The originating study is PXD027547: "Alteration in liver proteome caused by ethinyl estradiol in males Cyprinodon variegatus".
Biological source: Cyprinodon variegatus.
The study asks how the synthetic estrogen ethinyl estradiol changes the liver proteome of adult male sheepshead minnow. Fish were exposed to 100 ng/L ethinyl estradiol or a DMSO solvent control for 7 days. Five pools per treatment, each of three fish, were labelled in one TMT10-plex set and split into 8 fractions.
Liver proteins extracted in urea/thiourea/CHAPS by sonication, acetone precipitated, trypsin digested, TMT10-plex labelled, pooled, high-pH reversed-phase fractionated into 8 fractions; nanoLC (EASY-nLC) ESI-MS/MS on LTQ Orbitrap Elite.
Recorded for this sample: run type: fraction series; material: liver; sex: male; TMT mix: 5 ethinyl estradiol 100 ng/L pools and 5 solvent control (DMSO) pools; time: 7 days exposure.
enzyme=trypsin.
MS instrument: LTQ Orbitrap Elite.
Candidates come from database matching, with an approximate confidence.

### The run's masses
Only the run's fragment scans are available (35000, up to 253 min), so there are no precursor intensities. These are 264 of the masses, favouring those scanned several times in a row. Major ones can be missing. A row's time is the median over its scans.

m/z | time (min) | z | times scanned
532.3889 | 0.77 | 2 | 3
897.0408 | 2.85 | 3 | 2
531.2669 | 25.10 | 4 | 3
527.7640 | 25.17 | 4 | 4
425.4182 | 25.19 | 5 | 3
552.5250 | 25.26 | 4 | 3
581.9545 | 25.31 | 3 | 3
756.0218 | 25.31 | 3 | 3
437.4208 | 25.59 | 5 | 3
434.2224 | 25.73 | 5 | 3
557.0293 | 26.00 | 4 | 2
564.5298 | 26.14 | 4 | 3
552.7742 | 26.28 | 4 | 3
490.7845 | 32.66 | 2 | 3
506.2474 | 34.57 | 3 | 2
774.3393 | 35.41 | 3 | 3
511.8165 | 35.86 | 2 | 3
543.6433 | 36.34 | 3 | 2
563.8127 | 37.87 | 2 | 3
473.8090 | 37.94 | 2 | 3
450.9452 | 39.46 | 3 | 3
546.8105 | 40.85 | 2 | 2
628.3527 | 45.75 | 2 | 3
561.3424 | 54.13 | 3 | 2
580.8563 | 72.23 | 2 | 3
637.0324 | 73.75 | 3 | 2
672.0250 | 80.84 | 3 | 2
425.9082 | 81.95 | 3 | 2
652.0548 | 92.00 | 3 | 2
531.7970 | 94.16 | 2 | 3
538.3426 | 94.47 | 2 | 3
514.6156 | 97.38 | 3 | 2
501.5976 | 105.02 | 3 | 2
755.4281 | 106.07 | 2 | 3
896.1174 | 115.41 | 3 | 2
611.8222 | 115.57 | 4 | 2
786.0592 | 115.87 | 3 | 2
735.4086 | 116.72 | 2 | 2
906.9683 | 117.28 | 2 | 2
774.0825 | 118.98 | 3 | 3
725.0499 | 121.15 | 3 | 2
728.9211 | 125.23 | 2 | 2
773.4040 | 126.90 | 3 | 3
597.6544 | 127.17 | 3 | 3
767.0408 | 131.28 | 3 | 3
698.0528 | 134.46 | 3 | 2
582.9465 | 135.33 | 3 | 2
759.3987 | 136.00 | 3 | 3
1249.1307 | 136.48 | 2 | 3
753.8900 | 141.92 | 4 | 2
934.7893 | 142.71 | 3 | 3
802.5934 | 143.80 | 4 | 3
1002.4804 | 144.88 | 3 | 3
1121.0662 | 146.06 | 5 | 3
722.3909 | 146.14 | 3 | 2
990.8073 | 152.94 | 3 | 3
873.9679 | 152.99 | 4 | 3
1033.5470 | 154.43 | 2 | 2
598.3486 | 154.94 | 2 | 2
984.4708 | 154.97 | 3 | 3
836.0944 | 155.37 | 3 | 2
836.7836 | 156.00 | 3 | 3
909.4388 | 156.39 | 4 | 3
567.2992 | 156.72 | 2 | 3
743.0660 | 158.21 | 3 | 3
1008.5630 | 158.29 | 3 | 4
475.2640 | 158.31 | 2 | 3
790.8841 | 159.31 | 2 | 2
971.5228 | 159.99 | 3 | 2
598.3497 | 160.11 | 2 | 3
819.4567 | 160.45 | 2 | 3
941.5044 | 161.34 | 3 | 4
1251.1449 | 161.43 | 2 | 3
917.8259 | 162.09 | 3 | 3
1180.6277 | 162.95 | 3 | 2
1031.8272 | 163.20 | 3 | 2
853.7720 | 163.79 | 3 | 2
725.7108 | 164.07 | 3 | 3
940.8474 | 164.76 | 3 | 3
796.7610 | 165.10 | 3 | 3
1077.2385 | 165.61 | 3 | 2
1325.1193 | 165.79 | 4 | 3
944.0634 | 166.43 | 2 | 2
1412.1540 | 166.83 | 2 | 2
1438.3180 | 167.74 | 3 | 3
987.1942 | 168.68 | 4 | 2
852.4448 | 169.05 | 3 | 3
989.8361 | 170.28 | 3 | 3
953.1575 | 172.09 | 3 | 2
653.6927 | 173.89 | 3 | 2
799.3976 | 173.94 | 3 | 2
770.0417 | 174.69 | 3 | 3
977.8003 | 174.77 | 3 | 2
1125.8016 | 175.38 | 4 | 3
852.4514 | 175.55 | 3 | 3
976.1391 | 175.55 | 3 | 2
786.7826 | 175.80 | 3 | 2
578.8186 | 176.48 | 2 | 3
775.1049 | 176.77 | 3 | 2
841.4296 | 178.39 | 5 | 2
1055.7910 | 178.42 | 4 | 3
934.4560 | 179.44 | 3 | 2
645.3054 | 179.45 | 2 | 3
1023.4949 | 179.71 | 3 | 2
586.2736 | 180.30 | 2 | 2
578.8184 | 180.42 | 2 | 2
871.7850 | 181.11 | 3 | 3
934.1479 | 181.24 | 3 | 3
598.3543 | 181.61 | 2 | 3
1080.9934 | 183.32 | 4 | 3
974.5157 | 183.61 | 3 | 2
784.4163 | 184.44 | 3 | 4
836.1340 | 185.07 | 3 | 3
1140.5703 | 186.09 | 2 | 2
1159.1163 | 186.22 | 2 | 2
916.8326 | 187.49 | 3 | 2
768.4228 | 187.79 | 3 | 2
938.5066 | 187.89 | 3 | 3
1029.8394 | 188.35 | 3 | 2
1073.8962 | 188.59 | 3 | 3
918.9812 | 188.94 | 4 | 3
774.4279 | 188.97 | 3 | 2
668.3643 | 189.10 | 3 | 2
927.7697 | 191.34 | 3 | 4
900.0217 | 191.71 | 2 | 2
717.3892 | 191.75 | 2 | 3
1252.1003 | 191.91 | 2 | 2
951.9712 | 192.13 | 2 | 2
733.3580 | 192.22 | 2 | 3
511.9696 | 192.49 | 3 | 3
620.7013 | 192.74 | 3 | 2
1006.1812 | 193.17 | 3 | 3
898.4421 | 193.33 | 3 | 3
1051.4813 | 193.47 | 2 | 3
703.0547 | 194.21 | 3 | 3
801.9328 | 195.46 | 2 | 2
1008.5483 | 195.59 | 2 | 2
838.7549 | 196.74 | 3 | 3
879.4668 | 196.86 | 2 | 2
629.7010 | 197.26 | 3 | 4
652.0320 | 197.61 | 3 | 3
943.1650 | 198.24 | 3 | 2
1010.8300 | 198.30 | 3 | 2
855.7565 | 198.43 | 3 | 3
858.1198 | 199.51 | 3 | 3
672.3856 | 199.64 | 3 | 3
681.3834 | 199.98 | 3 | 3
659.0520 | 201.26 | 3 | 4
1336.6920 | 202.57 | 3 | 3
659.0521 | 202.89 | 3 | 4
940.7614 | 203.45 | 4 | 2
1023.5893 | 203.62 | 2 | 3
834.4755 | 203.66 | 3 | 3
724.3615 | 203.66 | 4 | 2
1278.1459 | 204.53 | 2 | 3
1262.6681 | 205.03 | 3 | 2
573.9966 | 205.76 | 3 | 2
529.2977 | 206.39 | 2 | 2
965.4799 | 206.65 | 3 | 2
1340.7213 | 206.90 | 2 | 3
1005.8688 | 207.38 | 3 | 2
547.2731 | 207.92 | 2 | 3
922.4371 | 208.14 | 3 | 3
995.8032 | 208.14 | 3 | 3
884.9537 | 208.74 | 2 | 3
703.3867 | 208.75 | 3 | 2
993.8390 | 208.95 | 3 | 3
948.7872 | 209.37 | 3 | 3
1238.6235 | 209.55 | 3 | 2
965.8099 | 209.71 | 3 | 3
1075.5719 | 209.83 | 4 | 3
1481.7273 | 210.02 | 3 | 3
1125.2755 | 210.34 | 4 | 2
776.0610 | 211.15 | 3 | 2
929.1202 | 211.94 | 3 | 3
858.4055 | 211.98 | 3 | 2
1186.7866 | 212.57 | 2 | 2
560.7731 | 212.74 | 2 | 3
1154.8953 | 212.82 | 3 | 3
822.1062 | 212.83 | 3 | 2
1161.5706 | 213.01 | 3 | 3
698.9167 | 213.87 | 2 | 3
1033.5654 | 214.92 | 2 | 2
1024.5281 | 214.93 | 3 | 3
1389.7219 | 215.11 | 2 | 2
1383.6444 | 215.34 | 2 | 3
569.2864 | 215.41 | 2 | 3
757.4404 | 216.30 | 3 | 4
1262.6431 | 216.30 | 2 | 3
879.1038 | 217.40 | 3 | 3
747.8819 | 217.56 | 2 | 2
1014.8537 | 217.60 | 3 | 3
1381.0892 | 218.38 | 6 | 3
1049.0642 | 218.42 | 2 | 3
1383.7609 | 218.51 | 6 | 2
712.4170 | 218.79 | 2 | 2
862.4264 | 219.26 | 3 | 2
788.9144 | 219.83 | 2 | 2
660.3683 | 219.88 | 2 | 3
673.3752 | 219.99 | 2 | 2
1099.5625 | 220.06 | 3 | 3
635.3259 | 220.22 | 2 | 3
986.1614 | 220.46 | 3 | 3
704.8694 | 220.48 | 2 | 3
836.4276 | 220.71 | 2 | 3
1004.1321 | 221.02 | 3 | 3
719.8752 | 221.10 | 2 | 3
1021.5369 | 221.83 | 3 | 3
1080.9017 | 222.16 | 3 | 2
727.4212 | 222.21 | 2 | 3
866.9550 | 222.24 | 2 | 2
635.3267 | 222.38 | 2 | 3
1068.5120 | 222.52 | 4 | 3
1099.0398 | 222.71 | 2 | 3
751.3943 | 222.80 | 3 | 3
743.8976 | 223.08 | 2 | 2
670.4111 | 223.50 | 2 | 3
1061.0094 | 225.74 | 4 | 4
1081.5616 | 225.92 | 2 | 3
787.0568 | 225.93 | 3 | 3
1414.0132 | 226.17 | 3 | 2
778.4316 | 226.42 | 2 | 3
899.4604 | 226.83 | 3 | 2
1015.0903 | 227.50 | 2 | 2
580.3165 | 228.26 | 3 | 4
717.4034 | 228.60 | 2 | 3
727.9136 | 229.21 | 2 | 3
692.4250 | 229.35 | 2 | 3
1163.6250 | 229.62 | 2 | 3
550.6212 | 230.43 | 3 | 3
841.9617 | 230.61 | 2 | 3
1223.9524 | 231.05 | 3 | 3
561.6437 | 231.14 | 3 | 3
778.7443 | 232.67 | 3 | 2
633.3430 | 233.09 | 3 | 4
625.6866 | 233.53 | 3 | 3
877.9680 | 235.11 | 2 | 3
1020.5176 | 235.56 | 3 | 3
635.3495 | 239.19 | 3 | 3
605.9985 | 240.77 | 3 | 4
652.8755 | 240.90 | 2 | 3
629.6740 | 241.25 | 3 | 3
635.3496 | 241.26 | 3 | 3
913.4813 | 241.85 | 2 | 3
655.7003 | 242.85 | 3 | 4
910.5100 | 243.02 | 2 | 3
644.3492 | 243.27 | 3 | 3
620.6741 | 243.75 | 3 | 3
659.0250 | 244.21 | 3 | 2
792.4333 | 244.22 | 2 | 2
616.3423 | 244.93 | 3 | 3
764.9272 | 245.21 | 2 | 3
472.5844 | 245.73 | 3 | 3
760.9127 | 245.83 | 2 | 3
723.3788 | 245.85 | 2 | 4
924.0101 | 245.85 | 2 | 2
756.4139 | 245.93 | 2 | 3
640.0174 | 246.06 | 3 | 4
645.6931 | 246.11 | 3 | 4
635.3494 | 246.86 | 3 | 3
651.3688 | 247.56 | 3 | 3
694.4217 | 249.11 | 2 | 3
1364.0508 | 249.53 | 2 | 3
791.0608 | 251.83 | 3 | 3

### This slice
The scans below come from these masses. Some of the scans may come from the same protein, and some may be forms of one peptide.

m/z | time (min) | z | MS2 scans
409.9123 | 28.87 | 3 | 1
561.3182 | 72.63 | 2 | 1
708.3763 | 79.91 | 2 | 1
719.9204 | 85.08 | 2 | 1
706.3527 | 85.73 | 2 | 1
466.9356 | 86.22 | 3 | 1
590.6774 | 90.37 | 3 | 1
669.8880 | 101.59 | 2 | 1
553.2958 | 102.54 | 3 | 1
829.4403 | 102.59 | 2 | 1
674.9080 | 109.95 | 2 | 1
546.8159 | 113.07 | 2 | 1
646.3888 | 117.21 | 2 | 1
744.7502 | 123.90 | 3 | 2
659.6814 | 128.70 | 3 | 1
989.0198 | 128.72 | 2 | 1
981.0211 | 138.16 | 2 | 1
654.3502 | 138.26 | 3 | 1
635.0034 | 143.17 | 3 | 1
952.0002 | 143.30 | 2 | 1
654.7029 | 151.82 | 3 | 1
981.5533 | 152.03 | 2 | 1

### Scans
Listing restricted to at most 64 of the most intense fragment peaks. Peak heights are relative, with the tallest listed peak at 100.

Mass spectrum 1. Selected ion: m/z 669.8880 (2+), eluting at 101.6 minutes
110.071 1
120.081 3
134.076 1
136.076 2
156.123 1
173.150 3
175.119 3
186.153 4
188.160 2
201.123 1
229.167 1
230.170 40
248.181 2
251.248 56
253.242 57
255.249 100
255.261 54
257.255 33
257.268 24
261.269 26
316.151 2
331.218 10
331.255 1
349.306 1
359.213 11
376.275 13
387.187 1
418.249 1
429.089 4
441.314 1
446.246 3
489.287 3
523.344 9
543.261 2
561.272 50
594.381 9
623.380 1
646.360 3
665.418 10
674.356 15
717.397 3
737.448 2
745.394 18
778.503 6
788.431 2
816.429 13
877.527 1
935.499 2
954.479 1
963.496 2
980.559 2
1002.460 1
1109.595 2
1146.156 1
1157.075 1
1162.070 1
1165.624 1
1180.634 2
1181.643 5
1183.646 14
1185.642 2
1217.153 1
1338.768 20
Best match: [TMT6plex]-ESDIAAFK[TMT6plex]
Reliability: very strong, 99%
Competing matches: none close
Source protein: Acetyltransferase component of pyruvate dehydrogenase complex (A0A3Q2CYJ8)
Fragment assignments:
| m/z | ion |
|---|---|
| 120.081 | imm(F) |
| 230.170 | whole tag |
| 316.151 | internal SDI |
| 331.218 | a1+ |
| 359.213 | b1+ |
| 376.275 | y1+ |
| 387.187 | internal SDIA |
| 418.249 | a2+ |
| 446.246 | b2+ |
| 523.344 | y2+ |
| 543.261 | b3-H2O+ |
| 561.272 | b3+ |
| 594.381 | y3+ |
| 646.360 | a4+ |
| 665.418 | y4+ |
| 674.356 | b4+ |
| 717.397 | a5+ |
| 745.394 | b5+ |
| 778.503 | y5+ |
| 788.431 | a6+ |
| 816.429 | b6+ |
| 935.499 | a7+ |
| 963.496 | b7+ |
| 980.559 | y7+ |
| 1338.768 | parent+ |

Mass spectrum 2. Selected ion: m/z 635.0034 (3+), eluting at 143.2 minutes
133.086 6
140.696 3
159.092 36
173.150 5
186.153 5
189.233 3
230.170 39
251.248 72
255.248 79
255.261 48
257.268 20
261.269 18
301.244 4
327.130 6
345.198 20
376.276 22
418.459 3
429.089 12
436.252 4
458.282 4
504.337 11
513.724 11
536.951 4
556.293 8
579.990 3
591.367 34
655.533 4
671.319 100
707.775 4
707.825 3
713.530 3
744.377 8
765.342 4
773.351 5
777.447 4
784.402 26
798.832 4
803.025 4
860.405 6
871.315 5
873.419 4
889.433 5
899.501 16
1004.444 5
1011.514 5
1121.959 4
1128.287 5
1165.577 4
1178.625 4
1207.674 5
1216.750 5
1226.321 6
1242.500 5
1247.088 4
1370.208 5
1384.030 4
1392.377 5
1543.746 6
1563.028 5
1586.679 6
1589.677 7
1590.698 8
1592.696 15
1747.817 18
Best match: [TMT6plex]-DPNDLLNDWSQK[TMT6plex]
Reliability: very strong, 99%
Competing matches: none close
Source protein: 26S proteasome non-ATPase regulatory subunit 12 (A0A3Q2GEL9)
Fragment assignments:
| m/z | ion |
|---|---|
| 159.092 | imm(W) |
| 230.170 | whole tag |
| 327.130 | internal PND |
| 345.198 | b1+ |
| 376.276 | y1+ |
| 504.337 | y2+ |
| 556.293 | b3+ |
| 591.367 | y3+ |
| 671.319 | b4+ |
| 777.447 | y4+ |
| 784.402 | b5+ |

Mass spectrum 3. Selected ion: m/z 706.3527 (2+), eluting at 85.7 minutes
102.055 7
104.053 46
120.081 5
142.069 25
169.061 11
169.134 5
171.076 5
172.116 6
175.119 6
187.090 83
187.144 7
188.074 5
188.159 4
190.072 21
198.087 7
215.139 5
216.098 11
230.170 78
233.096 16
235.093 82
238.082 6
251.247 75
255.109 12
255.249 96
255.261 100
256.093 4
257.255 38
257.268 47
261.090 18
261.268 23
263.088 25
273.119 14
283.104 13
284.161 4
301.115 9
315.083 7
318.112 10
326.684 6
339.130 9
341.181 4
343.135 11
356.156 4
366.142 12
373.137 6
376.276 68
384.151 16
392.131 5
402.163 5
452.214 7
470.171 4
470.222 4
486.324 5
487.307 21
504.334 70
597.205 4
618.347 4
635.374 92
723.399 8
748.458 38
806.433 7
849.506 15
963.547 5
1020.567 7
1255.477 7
Best match: MMEGNTLMQK[TMT6plex]
Reliability: very strong, 99%
Competing matches: none close
Source protein: Glutathione S-transferase rho (A0A3Q2E7S7)
Fragment assignments:
| m/z | ion |
|---|---|
| 102.055 | imm(E) |
| 104.053 | imm(M) |
| 230.170 | whole tag |
| 235.093 | a2+ |
| 255.109 | internal GNT-H2O |
| 263.088 | b2+ |
| 273.119 | internal GNT |
| 283.104 | internal EGN-H2O |
| 301.115 | internal EGN |
| 318.112 | internal MEG |
| 376.276 | y1+ |
| 392.131 | b3+ |
| 402.163 | internal EGNT |
| 486.324 | y2-H2O+ |
| 487.307 | y2-NH3+ |
| 504.334 | y2+ |
| 618.347 | y3-NH3+ |
| 635.374 | y3+ |
| 748.458 | y4+ |
| 849.506 | y5+ |
| 963.547 | y6+ |
| 1020.567 | y7+ |

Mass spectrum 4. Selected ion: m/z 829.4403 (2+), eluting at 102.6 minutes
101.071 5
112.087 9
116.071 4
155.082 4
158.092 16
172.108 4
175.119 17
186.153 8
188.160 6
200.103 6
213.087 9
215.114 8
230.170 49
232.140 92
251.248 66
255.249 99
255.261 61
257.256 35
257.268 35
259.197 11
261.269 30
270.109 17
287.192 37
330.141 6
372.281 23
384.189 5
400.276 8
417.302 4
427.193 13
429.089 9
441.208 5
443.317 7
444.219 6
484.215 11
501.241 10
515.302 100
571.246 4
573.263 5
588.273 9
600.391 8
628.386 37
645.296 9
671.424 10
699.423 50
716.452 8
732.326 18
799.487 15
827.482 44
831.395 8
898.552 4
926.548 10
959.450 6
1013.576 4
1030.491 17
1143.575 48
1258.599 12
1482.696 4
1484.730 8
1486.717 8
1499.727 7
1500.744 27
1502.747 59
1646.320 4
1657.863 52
Best match: [TMT6plex]-GIDLAQVSGSGPDGR
Reliability: very strong, 99%
Competing matches: none close
Source protein: Acetyltransferase component of pyruvate dehydrogenase complex (A0A3Q2CYJ8)
Fragment assignments:
| m/z | ion |
|---|---|
| 101.071 | imm(Q) |
| 112.087 | imm(R-NH3) |
| 155.082 | internal GP |
| 158.092 | y1-NH3+ |
| 172.108 | internal AQ-CO |
| 175.119 | y1+ |
| 200.103 | internal AQ |
| 213.087 | internal PD |
| 215.114 | y2-NH3+ |
| 230.170 | whole tag |
| 232.140 | y2+ |
| 259.197 | a1+ |
| 270.109 | internal GPD |
| 287.192 | b1+ |
| 330.141 | y3-NH3+ |
| 372.281 | a2+ |
| 400.276 | b2+ |
| 427.193 | y4-NH3+ |
| 444.219 | y4+ |
| 484.215 | y5-NH3+ |
| 501.241 | y5+ |
| 515.302 | b3+ |
| 571.246 | y6-NH3+ |
| 588.273 | y6+ |
| 600.391 | a4+ |
| 628.386 | b4+ |
| 645.296 | y7+ |
| 671.424 | a5+ |
| 699.423 | b5+ |
| 732.326 | y8+ |
| 799.487 | a6+ |
| 827.482 | b6+ |
| 831.395 | y9+ |
| 898.552 | a7+ |
| 926.548 | b7+ |
| 959.450 | y10+ |
| 1013.576 | b8+ |
| 1030.491 | y11+ |
| 1143.575 | y12+ |
| 1258.599 | y13+ |
| 1657.863 | parent+ |

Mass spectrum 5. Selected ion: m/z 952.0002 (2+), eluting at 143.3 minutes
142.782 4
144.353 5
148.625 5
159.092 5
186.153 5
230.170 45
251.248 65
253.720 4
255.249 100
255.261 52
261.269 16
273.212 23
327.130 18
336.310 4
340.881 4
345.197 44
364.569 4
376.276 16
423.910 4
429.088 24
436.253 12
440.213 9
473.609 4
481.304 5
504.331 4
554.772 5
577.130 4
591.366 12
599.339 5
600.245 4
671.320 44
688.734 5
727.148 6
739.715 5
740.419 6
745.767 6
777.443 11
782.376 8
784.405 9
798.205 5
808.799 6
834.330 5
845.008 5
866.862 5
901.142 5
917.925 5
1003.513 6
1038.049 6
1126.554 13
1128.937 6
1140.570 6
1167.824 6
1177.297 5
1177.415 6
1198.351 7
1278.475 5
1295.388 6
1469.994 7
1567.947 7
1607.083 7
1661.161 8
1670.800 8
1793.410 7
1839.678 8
The same neutral mass as scan 2, in a different charge state and at about the same time. Recurring here: scan 2's b1+, b4+, b5+, y1+, y2+, y3+ and y4+.
Best match: [TMT6plex]-DPNDLLNDWSQK[TMT6plex]
Reliability: very strong, 99%
Competing matches: none close
Source protein: 26S proteasome non-ATPase regulatory subunit 12 (A0A3Q2GEL9)
Fragment assignments:
| m/z | ion |
|---|---|
| 159.092 | imm(W) |
| 230.170 | whole tag |
| 327.130 | internal PND |
| 345.197 | b1+ |
| 376.276 | y1+ |
| 440.213 | internal PNDL |
| 504.331 | y2+ |
| 591.366 | y3+ |
| 671.320 | b4+ |
| 777.443 | y4+ |
| 784.405 | b5+ |
| 1126.554 | b8+ |

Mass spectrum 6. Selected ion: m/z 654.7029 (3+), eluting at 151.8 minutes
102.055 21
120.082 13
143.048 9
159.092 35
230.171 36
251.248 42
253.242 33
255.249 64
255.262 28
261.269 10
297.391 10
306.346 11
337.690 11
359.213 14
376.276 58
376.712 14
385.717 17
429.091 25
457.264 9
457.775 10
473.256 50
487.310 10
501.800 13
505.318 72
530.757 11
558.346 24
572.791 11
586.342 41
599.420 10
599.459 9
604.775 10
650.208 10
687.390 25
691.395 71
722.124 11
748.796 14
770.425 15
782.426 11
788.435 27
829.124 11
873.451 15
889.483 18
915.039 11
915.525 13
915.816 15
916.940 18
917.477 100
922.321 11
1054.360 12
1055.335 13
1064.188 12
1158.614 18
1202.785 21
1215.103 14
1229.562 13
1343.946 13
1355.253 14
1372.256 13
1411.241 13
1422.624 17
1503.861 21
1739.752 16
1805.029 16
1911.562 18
Best match: [TMT6plex]-ENLTTELQLWEK[TMT6plex]
Reliability: very strong, 99%
Competing matches: none close
Source protein: Glutathione S-transferase rho (A0A3Q2E7S7)
Fragment assignments:
| m/z | ion |
|---|---|
| 102.055 | imm(E) |
| 159.092 | imm(W) |
| 230.171 | whole tag |
| 337.690 | y3-NH3++ |
| 359.213 | b1+ |
| 376.276 | y1+ |
| 473.256 | b2+ |
| 487.310 | y2-H2O+ |
| 505.318 | y2+ |
| 558.346 | a3+ |
| 586.342 | b3+ |
| 687.390 | b4+ |
| 691.395 | y3+ |
| 770.425 | b5-H2O+ |
| 788.435 | b5+ |
| 889.483 | a6+ |
| 917.477 | b6+ |
| 1158.614 | b8+ |

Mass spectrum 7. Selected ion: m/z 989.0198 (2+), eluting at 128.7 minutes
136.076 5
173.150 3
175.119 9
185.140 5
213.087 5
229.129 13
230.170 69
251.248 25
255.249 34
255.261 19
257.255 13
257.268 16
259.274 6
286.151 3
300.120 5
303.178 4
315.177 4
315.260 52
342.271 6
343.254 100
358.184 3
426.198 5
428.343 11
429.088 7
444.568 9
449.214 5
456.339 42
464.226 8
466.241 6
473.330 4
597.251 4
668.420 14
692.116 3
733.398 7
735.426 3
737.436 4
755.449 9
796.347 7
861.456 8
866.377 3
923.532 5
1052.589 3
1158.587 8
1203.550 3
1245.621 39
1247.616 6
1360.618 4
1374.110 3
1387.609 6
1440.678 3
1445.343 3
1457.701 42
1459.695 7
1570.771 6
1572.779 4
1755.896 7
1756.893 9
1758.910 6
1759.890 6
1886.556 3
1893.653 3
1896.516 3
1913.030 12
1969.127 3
Best match: [TMT6plex]-LIPDSPAEQALM[Oxidation]YQR
Reliability: very strong, 99%
Competing matches: none close
Source protein: Glutathione S-transferase rho (A0A3Q2E7S7)
Fragment assignments:
| m/z | ion |
|---|---|
| 136.076 | imm(Y) |
| 175.119 | y1+ |
| 230.170 | whole tag |
| 286.151 | y2-NH3+ |
| 300.120 | internal PDS |
| 303.178 | y2+ |
| 315.260 | a1+ |
| 343.254 | b1+ |
| 426.198 | internal PAEQ |
| 428.343 | a2+ |
| 449.214 | y3-NH3+ |
| 456.339 | b2+ |
| 466.241 | y3+ |
| 597.251 | internal PDSPAE |
| 668.420 | b4+ |
| 733.398 | y6-CH4SO+ |
| 737.436 | b5-H2O+ |
| 755.449 | b5+ |
| 861.456 | y7-CH4SO+ |
| 923.532 | b7+ |
| 1052.589 | b8+ |
| 1158.587 | y10-CH4SO+ |
| 1245.621 | y11-CH4SO+ |
| 1457.701 | y13-CH4SO+ |

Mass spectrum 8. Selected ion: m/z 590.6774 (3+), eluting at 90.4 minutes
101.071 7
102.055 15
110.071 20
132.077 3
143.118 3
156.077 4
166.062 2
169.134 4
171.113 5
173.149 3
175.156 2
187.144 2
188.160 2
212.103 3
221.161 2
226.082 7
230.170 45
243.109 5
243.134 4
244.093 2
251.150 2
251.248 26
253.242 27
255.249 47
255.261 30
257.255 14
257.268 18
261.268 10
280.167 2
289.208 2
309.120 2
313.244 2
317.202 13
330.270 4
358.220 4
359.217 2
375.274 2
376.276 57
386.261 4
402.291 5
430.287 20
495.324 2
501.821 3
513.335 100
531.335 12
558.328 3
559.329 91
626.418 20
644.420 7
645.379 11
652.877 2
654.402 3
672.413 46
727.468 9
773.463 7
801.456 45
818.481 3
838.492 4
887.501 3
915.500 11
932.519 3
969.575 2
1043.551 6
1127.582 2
Best match: [TMT6plex]-SLELENQTLHK[TMT6plex]
Reliability: very strong, 99%
Competing matches: none close
Source protein: Eukaryotic translation elongation factor 1 delta a (guanine nucleotide exchange protein) (A0A3Q2C7E1)
Fragment assignments:
| m/z | ion |
|---|---|
| 101.071 | imm(Q) |
| 102.055 | imm(E) |
| 110.071 | imm(H) |
| 226.082 | internal EN-H2O |
| 230.170 | whole tag |
| 243.109 | internal NQ |
| 243.134 | internal LE |
| 244.093 | internal EN |
| 251.150 | internal LH |
| 289.208 | a1+ |
| 317.202 | b1+ |
| 376.276 | y1+ |
| 402.291 | a2+ |
| 430.287 | b2+ |
| 495.324 | y2-H2O+ |
| 513.335 | y2+ |
| 531.335 | a3+ |
| 559.329 | b3+ |
| 626.418 | y3+ |
| 644.420 | a4+ |
| 654.402 | b4-H2O+ |
| 672.413 | b4+ |
| 727.468 | y4+ |
| 773.463 | a5+ |
| 801.456 | b5+ |
| 838.492 | y5-NH3+ |
| 887.501 | a6+ |
| 915.500 | b6+ |
| 969.575 | y6+ |
| 1043.551 | b7+ |
| 1127.582 | b8-NH3+ |

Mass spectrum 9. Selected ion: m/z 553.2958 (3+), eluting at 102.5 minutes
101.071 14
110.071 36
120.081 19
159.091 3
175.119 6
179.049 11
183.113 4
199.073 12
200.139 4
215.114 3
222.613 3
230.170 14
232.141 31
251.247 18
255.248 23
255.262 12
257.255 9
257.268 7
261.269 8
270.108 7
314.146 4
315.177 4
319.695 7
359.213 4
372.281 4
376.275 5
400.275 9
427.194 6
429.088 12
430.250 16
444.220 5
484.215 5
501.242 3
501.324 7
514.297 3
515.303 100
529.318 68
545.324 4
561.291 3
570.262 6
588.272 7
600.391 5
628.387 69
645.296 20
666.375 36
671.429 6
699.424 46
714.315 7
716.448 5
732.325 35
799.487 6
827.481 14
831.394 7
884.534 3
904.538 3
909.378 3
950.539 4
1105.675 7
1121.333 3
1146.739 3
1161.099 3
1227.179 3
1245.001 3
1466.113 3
Same neutral mass as scan 4, in a different charge state and at about the same time. Recurring here: scan 4's y1+, y2+, y4+, y5+, y6+, y7+, y8+ and y9+.
Best match: [TMT6plex]-GIDLAQVSGSGPDGR
Reliability: very strong, 99%
Competing matches: none close
Source protein: Acetyltransferase component of pyruvate dehydrogenase complex (A0A3Q2CYJ8)
Fragment assignments:
| m/z | ion |
|---|---|
| 101.071 | imm(Q) |
| 175.119 | y1+ |
| 215.114 | y2-NH3+ |
| 222.613 | y4++ |
| 230.170 | whole tag |
| 232.141 | y2+ |
| 270.108 | internal GPD |
| 314.146 | y7-H2O++ |
| 372.281 | a2+ |
| 400.275 | b2+ |
| 427.194 | y4-NH3+ |
| 444.220 | y4+ |
| 484.215 | y5-NH3+ |
| 501.242 | y5+ |
| 515.303 | b3+ |
| 570.262 | y6-H2O+ |
| 588.272 | y6+ |
| 600.391 | a4+ |
| 628.387 | b4+ |
| 645.296 | y7+ |
| 671.429 | a5+ |
| 699.424 | b5+ |
| 714.315 | y8-H2O+ |
| 732.325 | y8+ |
| 799.487 | a6+ |
| 827.481 | b6+ |
| 831.394 | y9+ |

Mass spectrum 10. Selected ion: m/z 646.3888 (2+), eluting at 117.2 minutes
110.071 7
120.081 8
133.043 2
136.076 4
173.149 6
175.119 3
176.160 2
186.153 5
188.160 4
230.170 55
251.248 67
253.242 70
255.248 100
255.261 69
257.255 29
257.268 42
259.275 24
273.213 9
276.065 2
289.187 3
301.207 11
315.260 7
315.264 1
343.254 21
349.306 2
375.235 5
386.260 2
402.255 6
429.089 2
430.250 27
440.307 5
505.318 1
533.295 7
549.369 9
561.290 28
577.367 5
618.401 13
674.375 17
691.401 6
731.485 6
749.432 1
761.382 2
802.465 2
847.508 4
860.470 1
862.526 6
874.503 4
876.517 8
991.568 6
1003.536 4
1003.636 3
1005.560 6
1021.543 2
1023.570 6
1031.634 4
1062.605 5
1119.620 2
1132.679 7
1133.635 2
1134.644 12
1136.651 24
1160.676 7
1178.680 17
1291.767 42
Best match: [TMT6plex]-AEMLK[TMT6plex]EI
Reliability: strong, 90%
Competing matches: none close
Source protein: Glutathione S-transferase rho (A0A3Q2E7S7)
Fragment assignments:
| m/z | ion |
|---|---|
| 230.170 | whole tag |
| 273.213 | a1+ |
| 301.207 | b1+ |
| 402.255 | a2+ |
| 430.250 | b2+ |
| 533.295 | a3+ |
| 561.290 | b3+ |
| 618.401 | y3+ |
| 674.375 | b4+ |
| 731.485 | y4+ |
| 862.526 | y5+ |
| 991.568 | y6+ |
| 1003.636 | a5+ |
| 1031.634 | b5+ |
| 1132.679 | a6+ |
| 1160.676 | b6+ |
| 1291.767 | parent+ |

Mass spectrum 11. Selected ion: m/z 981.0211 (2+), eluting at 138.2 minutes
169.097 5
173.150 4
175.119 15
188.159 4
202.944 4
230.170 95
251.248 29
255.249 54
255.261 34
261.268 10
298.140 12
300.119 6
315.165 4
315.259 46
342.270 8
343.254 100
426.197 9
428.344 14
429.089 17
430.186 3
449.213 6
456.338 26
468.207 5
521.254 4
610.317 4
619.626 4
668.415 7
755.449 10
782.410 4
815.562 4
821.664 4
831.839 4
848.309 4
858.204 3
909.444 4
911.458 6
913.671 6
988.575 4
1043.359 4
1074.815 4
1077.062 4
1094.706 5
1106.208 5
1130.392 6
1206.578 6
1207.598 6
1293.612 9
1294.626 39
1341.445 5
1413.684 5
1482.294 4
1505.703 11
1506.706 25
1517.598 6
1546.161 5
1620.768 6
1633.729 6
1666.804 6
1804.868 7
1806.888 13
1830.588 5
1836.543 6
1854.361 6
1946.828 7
Relative to scan 7, the neutral mass is about 16.00 Da lighter. Shared peaks include scan 7's b1+, b2+, b4+, b5+ and y1+.
Best match: [TMT6plex]-LIPDSPAEQALMYQR
Reliability: strong, 90%
Competing matches: none close
Source protein: Glutathione S-transferase rho (A0A3Q2E7S7)
Fragment assignments:
| m/z | ion |
|---|---|
| 175.119 | y1+ |
| 230.170 | whole tag |
| 298.140 | internal PAE |
| 300.119 | internal PDS |
| 315.259 | a1+ |
| 343.254 | b1+ |
| 426.197 | internal PAEQ |
| 428.344 | a2+ |
| 449.213 | y3-NH3+ |
| 456.338 | b2+ |
| 468.207 | internal PDSPA |
| 610.317 | internal PAEQAL |
| 668.415 | b4+ |
| 755.449 | b5+ |
| 1206.578 | y10+ |
| 1293.612 | y11+ |
| 1505.703 | y13+ |

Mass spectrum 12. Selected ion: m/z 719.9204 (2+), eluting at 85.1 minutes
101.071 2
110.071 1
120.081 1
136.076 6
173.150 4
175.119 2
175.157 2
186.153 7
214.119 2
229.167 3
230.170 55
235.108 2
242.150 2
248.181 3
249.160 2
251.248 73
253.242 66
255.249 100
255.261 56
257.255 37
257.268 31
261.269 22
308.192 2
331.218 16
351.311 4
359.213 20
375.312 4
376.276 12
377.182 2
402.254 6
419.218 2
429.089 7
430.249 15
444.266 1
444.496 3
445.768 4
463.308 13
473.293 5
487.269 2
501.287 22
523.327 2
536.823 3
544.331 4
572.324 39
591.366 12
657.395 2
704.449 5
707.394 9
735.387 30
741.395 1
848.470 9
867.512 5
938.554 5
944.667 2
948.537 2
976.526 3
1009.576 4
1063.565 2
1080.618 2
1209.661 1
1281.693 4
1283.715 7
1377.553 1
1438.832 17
Best match: [TMT6plex]-EAAAYIQSK[TMT6plex]
Reliability: very strong, 99%
Competing matches: none close
Source protein: Guanine nucleotide-binding protein G(i) subunit alpha-2 (A0A3Q2DNJ8)
Fragment assignments:
| m/z | ion |
|---|---|
| 101.071 | imm(Q) |
| 136.076 | imm(Y) |
| 214.119 | internal AAA |
| 230.170 | whole tag |
| 331.218 | a1+ |
| 359.213 | b1+ |
| 376.276 | y1+ |
| 377.182 | internal AAAY |
| 402.254 | a2+ |
| 430.249 | b2+ |
| 463.308 | y2+ |
| 473.293 | a3+ |
| 501.287 | b3+ |
| 544.331 | a4+ |
| 572.324 | b4+ |
| 591.366 | y3+ |
| 704.449 | y4+ |
| 707.394 | a5+ |
| 735.387 | b5+ |
| 848.470 | b6+ |
| 867.512 | y5+ |
| 938.554 | y6+ |
| 948.537 | a7+ |
| 976.526 | b7+ |
| 1063.565 | b8+ |
| 1080.618 | y8+ |
| 1438.832 | parent+ |

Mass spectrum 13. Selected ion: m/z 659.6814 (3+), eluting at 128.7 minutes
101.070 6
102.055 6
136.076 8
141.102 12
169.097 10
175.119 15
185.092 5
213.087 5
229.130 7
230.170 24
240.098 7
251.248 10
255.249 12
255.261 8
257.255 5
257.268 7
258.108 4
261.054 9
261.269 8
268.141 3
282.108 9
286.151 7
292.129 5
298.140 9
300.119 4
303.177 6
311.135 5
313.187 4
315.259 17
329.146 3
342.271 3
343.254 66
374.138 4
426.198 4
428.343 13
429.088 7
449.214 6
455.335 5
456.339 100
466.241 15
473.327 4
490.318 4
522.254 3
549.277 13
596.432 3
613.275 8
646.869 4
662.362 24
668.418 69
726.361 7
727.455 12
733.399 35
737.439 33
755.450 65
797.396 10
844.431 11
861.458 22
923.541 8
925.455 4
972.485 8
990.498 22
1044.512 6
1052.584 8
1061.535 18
The same neutral mass as scan 7, in a different charge state and at about the same time. Recurring here: that scan's b2+, b4+, b5+, b7+, b8+, y1+, y2+ and y3+.
Best match: [TMT6plex]-LIPDSPAEQALM[Oxidation]YQR
Reliability: very strong, 99%
Competing matches: none close
Source protein: Glutathione S-transferase rho (A0A3Q2E7S7)
Fragment assignments:
| m/z | ion |
|---|---|
| 101.070 | imm(Q) |
| 102.055 | imm(E) |
| 136.076 | imm(Y) |
| 141.102 | internal PA-CO |
| 169.097 | internal PA |
| 175.119 | y1+ |
| 185.092 | internal SP |
| 213.087 | internal PD |
| 230.170 | whole tag |
| 240.098 | internal EQ-H2O |
| 258.108 | internal EQ |
| 282.108 | internal PDS-H2O |
| 286.151 | y2-NH3+ |
| 292.129 | internal YQ |
| 298.140 | internal PAE |
| 300.119 | internal PDS |
| 303.177 | y2+ |
| 311.135 | internal AEQ-H2O |
| 313.187 | internal QAL |
| 315.259 | a1+ |
| 329.146 | internal AEQ |
| 343.254 | b1+ |
| 426.198 | internal PAEQ |
| 428.343 | a2+ |
| 449.214 | y3-NH3+ |
| 456.339 | b2+ |
| 466.241 | y3+ |
| 549.277 | y4-CH4SO+ |
| 613.275 | y4+ |
| 662.362 | y5-CH4SO+ |
| 668.418 | b4+ |
| 726.361 | y5+ |
| 727.455 | a5+ |
| 733.399 | y6-CH4SO+ |
| 737.439 | b5-H2O+ |
| 755.450 | b5+ |
| 797.396 | y6+ |
| 861.458 | y7-CH4SO+ |
| 923.541 | b7+ |
| 925.455 | y7+ |
| 990.498 | y8-CH4SO+ |
| 1052.584 | b8+ |
| 1061.535 | y9-CH4SO+ |

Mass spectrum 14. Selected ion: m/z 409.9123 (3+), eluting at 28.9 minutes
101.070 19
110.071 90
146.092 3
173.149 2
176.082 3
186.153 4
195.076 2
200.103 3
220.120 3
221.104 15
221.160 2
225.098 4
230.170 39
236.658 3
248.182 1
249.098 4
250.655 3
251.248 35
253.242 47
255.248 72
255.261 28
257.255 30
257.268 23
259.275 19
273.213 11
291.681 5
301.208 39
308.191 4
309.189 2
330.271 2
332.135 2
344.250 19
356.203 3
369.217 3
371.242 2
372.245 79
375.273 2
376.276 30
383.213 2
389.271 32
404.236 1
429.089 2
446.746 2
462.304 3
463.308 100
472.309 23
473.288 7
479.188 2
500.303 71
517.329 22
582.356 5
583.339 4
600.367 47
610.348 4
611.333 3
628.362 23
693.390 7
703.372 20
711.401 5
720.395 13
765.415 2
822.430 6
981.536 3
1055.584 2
Best match: [TMT6plex]-AAQQHSK[TMT6plex]
Reliability: very strong, 99%
Competing matches: none close
Source protein: Eukaryotic translation elongation factor 1 delta a (guanine nucleotide exchange protein) (A0A3Q2C7E1)
Fragment assignments:
| m/z | ion |
|---|---|
| 101.070 | imm(Q) |
| 110.071 | imm(H) |
| 200.103 | internal AQ |
| 225.098 | internal HS |
| 230.170 | whole tag |
| 273.213 | a1+ |
| 291.681 | y3-H2O++ |
| 301.208 | b1+ |
| 344.250 | a2+ |
| 356.203 | y4-NH3++ |
| 372.245 | b2+ |
| 376.276 | y1+ |
| 383.213 | b5++ |
| 404.236 | parent-NH3+++ |
| 463.308 | y2+ |
| 472.309 | a3+ |
| 500.303 | b3+ |
| 582.356 | y3-H2O+ |
| 583.339 | y3-NH3+ |
| 600.367 | y3+ |
| 610.348 | b4-H2O+ |
| 611.333 | b4-NH3+ |
| 628.362 | b4+ |
| 711.401 | y4-NH3+ |
| 765.415 | b5+ |

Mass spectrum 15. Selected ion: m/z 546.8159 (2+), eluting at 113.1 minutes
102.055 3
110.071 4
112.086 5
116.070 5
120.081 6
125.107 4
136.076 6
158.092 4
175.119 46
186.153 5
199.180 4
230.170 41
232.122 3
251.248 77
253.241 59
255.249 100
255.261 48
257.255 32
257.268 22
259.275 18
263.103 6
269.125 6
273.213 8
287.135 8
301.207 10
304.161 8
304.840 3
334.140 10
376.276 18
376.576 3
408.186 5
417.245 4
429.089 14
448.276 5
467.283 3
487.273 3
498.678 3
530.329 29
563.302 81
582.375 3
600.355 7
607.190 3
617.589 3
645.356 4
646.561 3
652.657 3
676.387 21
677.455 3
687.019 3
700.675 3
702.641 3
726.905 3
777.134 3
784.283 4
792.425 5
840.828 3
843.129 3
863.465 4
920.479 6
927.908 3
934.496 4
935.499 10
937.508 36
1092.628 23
Best match: [TMT6plex]-AFDLIER
Reliability: very strong, 99%
Competing matches: none close
Source protein: Importin subunit alpha (A0A3Q2FL72)
Fragment assignments:
| m/z | ion |
|---|---|
| 102.055 | imm(E) |
| 112.086 | imm(R-NH3) |
| 120.081 | imm(F) |
| 158.092 | y1-NH3+ |
| 175.119 | y1+ |
| 230.170 | whole tag |
| 273.213 | a1+ |
| 287.135 | y2-NH3+ |
| 301.207 | b1+ |
| 304.161 | y2+ |
| 417.245 | y3+ |
| 448.276 | b2+ |
| 530.329 | y4+ |
| 563.302 | b3+ |
| 645.356 | y5+ |
| 676.387 | b4+ |
| 792.425 | y6+ |
| 1092.628 | parent+ |

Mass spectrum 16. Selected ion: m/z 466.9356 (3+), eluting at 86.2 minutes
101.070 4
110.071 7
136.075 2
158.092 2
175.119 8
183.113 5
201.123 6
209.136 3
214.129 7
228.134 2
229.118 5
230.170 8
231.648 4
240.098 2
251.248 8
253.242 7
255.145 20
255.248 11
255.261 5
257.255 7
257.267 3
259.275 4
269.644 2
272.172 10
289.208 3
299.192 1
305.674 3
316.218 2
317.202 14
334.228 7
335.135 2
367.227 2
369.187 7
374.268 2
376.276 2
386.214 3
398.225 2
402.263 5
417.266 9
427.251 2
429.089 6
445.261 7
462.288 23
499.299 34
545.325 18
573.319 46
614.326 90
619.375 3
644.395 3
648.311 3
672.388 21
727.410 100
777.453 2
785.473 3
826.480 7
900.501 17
Best match: [TMT6plex]-SQQVLDINPR
Reliability: very strong, 99%
Competing matches: none close
Source protein: Glutathione S-transferase rho (A0A3Q2E7S7)
Fragment assignments:
| m/z | ion |
|---|---|
| 101.070 | imm(Q) |
| 158.092 | y1-NH3+ |
| 175.119 | y1+ |
| 201.123 | internal LD-CO |
| 228.134 | internal QV |
| 229.118 | internal LD |
| 230.170 | whole tag |
| 255.145 | y2-NH3+ |
| 272.172 | y2+ |
| 289.208 | a1+ |
| 317.202 | b1+ |
| 369.187 | y3-NH3+ |
| 386.214 | y3+ |
| 417.266 | a2+ |
| 427.251 | b2-H2O+ |
| 445.261 | b2+ |
| 499.299 | y4+ |
| 545.325 | a3+ |
| 573.319 | b3+ |
| 614.326 | y5+ |
| 644.395 | a4+ |
| 672.388 | b4+ |
| 727.410 | y6+ |
| 785.473 | b5+ |
| 826.480 | y7+ |
| 900.501 | b6+ |

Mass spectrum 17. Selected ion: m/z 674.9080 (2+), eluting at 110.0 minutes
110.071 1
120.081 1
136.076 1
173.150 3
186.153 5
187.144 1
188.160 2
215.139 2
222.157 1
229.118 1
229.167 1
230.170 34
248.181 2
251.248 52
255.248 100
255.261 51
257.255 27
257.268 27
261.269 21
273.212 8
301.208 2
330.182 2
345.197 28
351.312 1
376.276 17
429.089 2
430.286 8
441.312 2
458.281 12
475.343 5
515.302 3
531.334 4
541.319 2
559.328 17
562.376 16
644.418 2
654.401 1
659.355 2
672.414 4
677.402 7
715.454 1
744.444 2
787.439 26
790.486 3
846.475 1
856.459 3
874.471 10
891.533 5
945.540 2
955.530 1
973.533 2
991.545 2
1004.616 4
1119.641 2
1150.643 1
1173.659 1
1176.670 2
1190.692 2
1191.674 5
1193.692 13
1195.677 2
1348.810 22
Best match: [TMT6plex]-DLTLDSVK[TMT6plex]
Reliability: very strong, 99%
Competing matches: none close
Source protein: Acetyltransferase component of pyruvate dehydrogenase complex (A0A3Q2CYJ8)
Fragment assignments:
| m/z | ion |
|---|---|
| 230.170 | whole tag |
| 345.197 | b1+ |
| 376.276 | y1+ |
| 430.286 | a2+ |
| 458.281 | b2+ |
| 475.343 | y2+ |
| 531.334 | a3+ |
| 541.319 | b3-H2O+ |
| 559.328 | b3+ |
| 562.376 | y3+ |
| 644.418 | a4+ |
| 654.401 | b4-H2O+ |
| 672.414 | b4+ |
| 677.402 | y4+ |
| 787.439 | b5+ |
| 790.486 | y5+ |
| 846.475 | a6+ |
| 856.459 | b6-H2O+ |
| 874.471 | b6+ |
| 891.533 | y6+ |
| 945.540 | a7+ |
| 955.530 | b7-H2O+ |
| 973.533 | b7+ |
| 1004.616 | y7+ |
| 1348.810 | parent+ |

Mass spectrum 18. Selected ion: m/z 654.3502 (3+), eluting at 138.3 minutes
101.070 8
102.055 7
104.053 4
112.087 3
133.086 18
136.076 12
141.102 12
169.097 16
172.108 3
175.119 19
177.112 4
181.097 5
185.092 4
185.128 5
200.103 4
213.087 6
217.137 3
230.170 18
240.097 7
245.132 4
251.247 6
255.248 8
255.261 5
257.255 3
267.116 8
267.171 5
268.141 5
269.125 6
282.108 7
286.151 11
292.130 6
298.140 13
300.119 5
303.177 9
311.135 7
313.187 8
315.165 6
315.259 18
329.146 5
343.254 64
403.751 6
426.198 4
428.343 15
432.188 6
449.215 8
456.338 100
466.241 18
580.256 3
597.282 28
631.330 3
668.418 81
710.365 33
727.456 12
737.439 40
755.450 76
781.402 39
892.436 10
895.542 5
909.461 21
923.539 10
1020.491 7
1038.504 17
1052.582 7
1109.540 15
Same neutral mass as scan 11, in a different charge state and at about the same time. Recurring here: scan 11's b1+, b2+, b4+, b5+ and y1+.
Best match: [TMT6plex]-LIPDSPAEQALMYQR
Reliability: very strong, 99%
Competing matches: none close
Source protein: Glutathione S-transferase rho (A0A3Q2E7S7)
Fragment assignments:
| m/z | ion |
|---|---|
| 101.070 | imm(Q) |
| 102.055 | imm(E) |
| 104.053 | imm(M) |
| 112.087 | imm(R-NH3) |
| 136.076 | imm(Y) |
| 141.102 | internal PA-CO |
| 169.097 | internal PA |
| 172.108 | internal QA-CO |
| 175.119 | y1+ |
| 185.092 | internal SP |
| 185.128 | internal AL |
| 200.103 | internal QA |
| 213.087 | internal PD |
| 217.137 | internal LM-CO |
| 230.170 | whole tag |
| 245.132 | internal LM |
| 282.108 | internal PDS-H2O |
| 286.151 | y2-NH3+ |
| 292.130 | internal YQ |
| 298.140 | internal PAE |
| 300.119 | internal PDS |
| 303.177 | y2+ |
| 311.135 | internal AEQ-H2O |
| 313.187 | internal QAL |
| 315.259 | a1+ |
| 329.146 | internal AEQ |
| 343.254 | b1+ |
| 426.198 | internal PAEQ |
| 428.343 | a2+ |
| 449.215 | y3-NH3+ |
| 456.338 | b2+ |
| 466.241 | y3+ |
| 580.256 | y4-NH3+ |
| 597.282 | y4+ |
| 668.418 | b4+ |
| 710.365 | y5+ |
| 727.456 | a5+ |
| 737.439 | b5-H2O+ |
| 755.450 | b5+ |
| 781.402 | y6+ |
| 892.436 | y7-NH3+ |
| 895.542 | a7+ |
| 909.461 | y7+ |
| 923.539 | b7+ |
| 1020.491 | y8-H2O+ |
| 1038.504 | y8+ |
| 1052.582 | b8+ |
| 1109.540 | y9+ |

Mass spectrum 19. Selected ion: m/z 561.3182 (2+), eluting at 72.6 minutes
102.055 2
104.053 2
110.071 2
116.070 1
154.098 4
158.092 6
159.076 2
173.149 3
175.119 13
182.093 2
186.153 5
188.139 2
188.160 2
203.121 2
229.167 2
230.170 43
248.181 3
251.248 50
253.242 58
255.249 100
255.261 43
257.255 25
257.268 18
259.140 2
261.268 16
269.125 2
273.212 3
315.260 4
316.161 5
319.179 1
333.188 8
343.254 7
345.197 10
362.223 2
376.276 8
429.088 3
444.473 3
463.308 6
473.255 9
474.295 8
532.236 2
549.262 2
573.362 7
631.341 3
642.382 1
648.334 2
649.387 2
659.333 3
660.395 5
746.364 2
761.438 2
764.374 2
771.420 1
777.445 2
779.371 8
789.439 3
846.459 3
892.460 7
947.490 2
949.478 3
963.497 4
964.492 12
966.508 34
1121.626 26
Best match: [TMT6plex]-IMVSEGTR
Reliability: strong, 90%
Competing matches: none close
Source protein: Acetyltransferase component of pyruvate dehydrogenase complex (A0A3Q2CYJ8)
Fragment assignments:
| m/z | ion |
|---|---|
| 102.055 | imm(E) |
| 104.053 | imm(M) |
| 158.092 | y1-NH3+ |
| 175.119 | y1+ |
| 230.170 | whole tag |
| 259.140 | y2-NH3+ |
| 315.260 | a1+ |
| 316.161 | y3-NH3+ |
| 333.188 | y3+ |
| 343.254 | b1+ |
| 474.295 | b2+ |
| 532.236 | y5-NH3+ |
| 549.262 | y5+ |
| 573.362 | b3+ |
| 642.382 | b4-H2O+ |
| 648.334 | y6+ |
| 660.395 | b4+ |
| 761.438 | a5+ |
| 771.420 | b5-H2O+ |
| 779.371 | y7+ |
| 789.439 | b5+ |
| 846.459 | b6+ |
| 1121.626 | parent+ |

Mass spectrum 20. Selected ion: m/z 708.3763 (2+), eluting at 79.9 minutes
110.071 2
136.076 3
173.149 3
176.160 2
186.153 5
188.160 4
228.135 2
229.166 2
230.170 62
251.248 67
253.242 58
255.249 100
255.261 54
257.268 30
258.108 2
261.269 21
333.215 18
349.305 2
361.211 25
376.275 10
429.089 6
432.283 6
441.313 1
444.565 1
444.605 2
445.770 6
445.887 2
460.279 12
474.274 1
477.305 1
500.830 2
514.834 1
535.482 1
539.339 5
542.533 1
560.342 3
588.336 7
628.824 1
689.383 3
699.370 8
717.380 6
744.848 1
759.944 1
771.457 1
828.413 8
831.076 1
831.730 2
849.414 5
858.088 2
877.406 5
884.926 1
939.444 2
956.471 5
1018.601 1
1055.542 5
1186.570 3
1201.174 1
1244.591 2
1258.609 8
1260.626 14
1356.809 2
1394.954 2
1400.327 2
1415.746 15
Best match: [TMT6plex]-MVQEC[Carbamidomethyl]YK[TMT6plex]
Reliability: very strong, 99%
Competing matches: none close
Source protein: 26S proteasome non-ATPase regulatory subunit 12 (A0A3Q2GEL9)
Fragment assignments:
| m/z | ion |
|---|---|
| 136.076 | imm(Y) |
| 230.170 | whole tag |
| 333.215 | a1+ |
| 361.211 | b1+ |
| 376.275 | y1+ |
| 432.283 | a2+ |
| 460.279 | b2+ |
| 539.339 | y2+ |
| 560.342 | a3+ |
| 588.336 | b3+ |
| 689.383 | a4+ |
| 699.370 | y3+ |
| 717.380 | b4+ |
| 828.413 | y4+ |
| 849.414 | a5+ |
| 877.406 | b5+ |
| 939.444 | y5-NH3+ |
| 956.471 | y5+ |
| 1055.542 | y6+ |
| 1415.746 | parent+ |

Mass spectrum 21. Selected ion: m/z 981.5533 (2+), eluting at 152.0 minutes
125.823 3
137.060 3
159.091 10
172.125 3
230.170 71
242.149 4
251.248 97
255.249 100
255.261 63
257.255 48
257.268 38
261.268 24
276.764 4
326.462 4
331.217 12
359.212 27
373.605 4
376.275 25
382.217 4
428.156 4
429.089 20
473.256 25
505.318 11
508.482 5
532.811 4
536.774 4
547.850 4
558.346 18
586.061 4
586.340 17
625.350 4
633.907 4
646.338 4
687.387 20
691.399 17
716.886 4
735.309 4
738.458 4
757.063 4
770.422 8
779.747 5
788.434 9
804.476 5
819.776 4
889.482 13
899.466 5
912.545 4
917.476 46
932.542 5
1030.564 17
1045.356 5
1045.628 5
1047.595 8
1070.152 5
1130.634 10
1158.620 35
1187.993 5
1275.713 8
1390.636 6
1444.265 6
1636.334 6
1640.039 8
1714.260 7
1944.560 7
The same neutral mass as scan 6, at another charge and at about the same time. Shared peaks include scan 6's b3+, b4+, b5+, b6+, b8+, y1+, y2+ and y3+.
Best match: [TMT6plex]-ENLTTELQLWEK[TMT6plex]
Reliability: very strong, 99%
Competing matches: none close
Source protein: Glutathione S-transferase rho (A0A3Q2E7S7)
Fragment assignments:
| m/z | ion |
|---|---|
| 159.091 | imm(W) |
| 230.170 | whole tag |
| 331.217 | a1+ |
| 359.212 | b1+ |
| 376.275 | y1+ |
| 473.256 | b2+ |
| 505.318 | y2+ |
| 558.346 | a3+ |
| 586.340 | b3+ |
| 687.387 | b4+ |
| 691.399 | y3+ |
| 770.422 | b5-H2O+ |
| 788.434 | b5+ |
| 804.476 | y4+ |
| 889.482 | a6+ |
| 899.466 | b6-H2O+ |
| 917.476 | b6+ |
| 932.542 | y5+ |
| 1030.564 | b7+ |
| 1045.628 | y6+ |
| 1158.620 | b8+ |
| 1275.713 | y8+ |

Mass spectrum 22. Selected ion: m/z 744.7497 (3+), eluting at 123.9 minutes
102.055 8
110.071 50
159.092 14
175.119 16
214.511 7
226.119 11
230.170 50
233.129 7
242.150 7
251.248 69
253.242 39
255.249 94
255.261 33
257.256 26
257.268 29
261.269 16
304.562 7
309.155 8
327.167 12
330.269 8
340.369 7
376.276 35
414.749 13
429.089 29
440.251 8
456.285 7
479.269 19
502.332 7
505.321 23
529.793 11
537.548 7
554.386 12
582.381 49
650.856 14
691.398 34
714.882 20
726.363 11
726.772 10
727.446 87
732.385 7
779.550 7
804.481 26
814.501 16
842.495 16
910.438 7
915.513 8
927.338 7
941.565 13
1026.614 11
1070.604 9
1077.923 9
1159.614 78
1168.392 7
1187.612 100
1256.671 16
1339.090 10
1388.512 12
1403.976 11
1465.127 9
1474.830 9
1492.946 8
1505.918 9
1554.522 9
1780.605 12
Compared with scan 21, this peptide measures about 270.14 Da heavier. Shared peaks include scan 21's y1+, y2+, y3+ and y4+. Moved by the same mass: that scan's b6+ to 1187.612 (b8+ here).
Best match: [TMT6plex]-NRENLTTELQLWEK[TMT6plex]
Reliability: very strong, 99%
Competing matches: none close
Source protein: Glutathione S-transferase rho (A0A3Q2E7S7)
Fragment assignments:
| m/z | ion |
|---|---|
| 102.055 | imm(E) |
| 159.092 | imm(W) |
| 230.170 | whole tag |
| 242.150 | b2-NH3++ |
| 376.276 | y1+ |
| 479.269 | b6++ |
| 505.321 | y2+ |
| 529.793 | b7++ |
| 650.856 | b9++ |
| 691.398 | y3+ |
| 714.882 | b10++ |
| 804.481 | y4+ |
| 915.513 | y5-NH3+ |
| 1187.612 | b8+ |

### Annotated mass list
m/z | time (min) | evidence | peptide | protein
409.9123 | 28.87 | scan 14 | [TMT6plex]-AAQQHSK[TMT6plex] | Eukaryotic translation elongation factor 1 delta a (guanine nucleotide exchange protein) (A0A3Q2C7E1)
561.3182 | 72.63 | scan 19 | [TMT6plex]-IMVSEGTR | Acetyltransferase component of pyruvate dehydrogenase complex (A0A3Q2CYJ8)
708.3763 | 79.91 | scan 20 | [TMT6plex]-MVQEC[Carbamidomethyl]YK[TMT6plex] | 26S proteasome non-ATPase regulatory subunit 12 (A0A3Q2GEL9)
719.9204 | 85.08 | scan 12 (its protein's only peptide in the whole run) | [TMT6plex]-EAAAYIQSK[TMT6plex] | Guanine nucleotide-binding protein G(i) subunit alpha-2 (A0A3Q2DNJ8) (rests on one peptide)
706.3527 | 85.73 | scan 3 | MMEGNTLMQK[TMT6plex] | Glutathione S-transferase rho (A0A3Q2E7S7)
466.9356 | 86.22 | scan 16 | [TMT6plex]-SQQVLDINPR | Glutathione S-transferase rho (A0A3Q2E7S7)
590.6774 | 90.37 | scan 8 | [TMT6plex]-SLELENQTLHK[TMT6plex] | Eukaryotic translation elongation factor 1 delta a (guanine nucleotide exchange protein) (A0A3Q2C7E1)
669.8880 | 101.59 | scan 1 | [TMT6plex]-ESDIAAFK[TMT6plex] | Acetyltransferase component of pyruvate dehydrogenase complex (A0A3Q2CYJ8)
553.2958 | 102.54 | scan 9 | [TMT6plex]-GIDLAQVSGSGPDGR | Acetyltransferase component of pyruvate dehydrogenase complex (A0A3Q2CYJ8)
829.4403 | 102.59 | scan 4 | [TMT6plex]-GIDLAQVSGSGPDGR | Acetyltransferase component of pyruvate dehydrogenase complex (A0A3Q2CYJ8)
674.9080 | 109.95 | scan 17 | [TMT6plex]-DLTLDSVK[TMT6plex] | Acetyltransferase component of pyruvate dehydrogenase complex (A0A3Q2CYJ8)
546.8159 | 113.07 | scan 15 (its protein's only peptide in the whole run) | [TMT6plex]-AFDLIER | Importin subunit alpha (A0A3Q2FL72) (rests on one peptide)
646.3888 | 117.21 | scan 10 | [TMT6plex]-AEMLK[TMT6plex]EI | Glutathione S-transferase rho (A0A3Q2E7S7)
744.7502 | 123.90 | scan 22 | [TMT6plex]-NRENLTTELQLWEK[TMT6plex] | Glutathione S-transferase rho (A0A3Q2E7S7)
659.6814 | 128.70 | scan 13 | [TMT6plex]-LIPDSPAEQALM[Oxidation]YQR | Glutathione S-transferase rho (A0A3Q2E7S7)
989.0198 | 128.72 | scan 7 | [TMT6plex]-LIPDSPAEQALM[Oxidation]YQR | Glutathione S-transferase rho (A0A3Q2E7S7)
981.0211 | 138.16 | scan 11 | [TMT6plex]-LIPDSPAEQALMYQR | Glutathione S-transferase rho (A0A3Q2E7S7)
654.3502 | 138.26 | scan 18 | [TMT6plex]-LIPDSPAEQALMYQR | Glutathione S-transferase rho (A0A3Q2E7S7)
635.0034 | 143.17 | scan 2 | [TMT6plex]-DPNDLLNDWSQK[TMT6plex] | 26S proteasome non-ATPase regulatory subunit 12 (A0A3Q2GEL9)
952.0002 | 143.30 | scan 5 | [TMT6plex]-DPNDLLNDWSQK[TMT6plex] | 26S proteasome non-ATPase regulatory subunit 12 (A0A3Q2GEL9)
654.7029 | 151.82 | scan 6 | [TMT6plex]-ENLTTELQLWEK[TMT6plex] | Glutathione S-transferase rho (A0A3Q2E7S7)
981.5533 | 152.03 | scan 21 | [TMT6plex]-ENLTTELQLWEK[TMT6plex] | Glutathione S-transferase rho (A0A3Q2E7S7)

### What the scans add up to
- Scans 1, 4, 9, 17 and 19: 4 peptides of Acetyltransferase component of pyruvate dehydrogenase complex (A0A3Q2CYJ8). These scans cover residues 165-172, 262-269, 284-291 and 349-363 of its 633 residues.
- Scans 2, 5 and 20: 2 peptides of 26S proteasome non-ATPase regulatory subunit 12 (A0A3Q2GEL9). These scans cover residues 104-110 and 420-431 of its 456 residues.
- Scans 3, 6, 7, 10, 11, 13, 16, 18, 21 and 22: 6 peptides of Glutathione S-transferase rho (A0A3Q2E7S7). These scans cover residues 45-54, 88-112, 136-149 and 219-225 of its 225 residues.
- Scans 8 and 14: 2 peptides of Eukaryotic translation elongation factor 1 delta a (guanine nucleotide exchange protein) (A0A3Q2C7E1). These scans cover residues 242-248 and 274-284 of its 457 residues.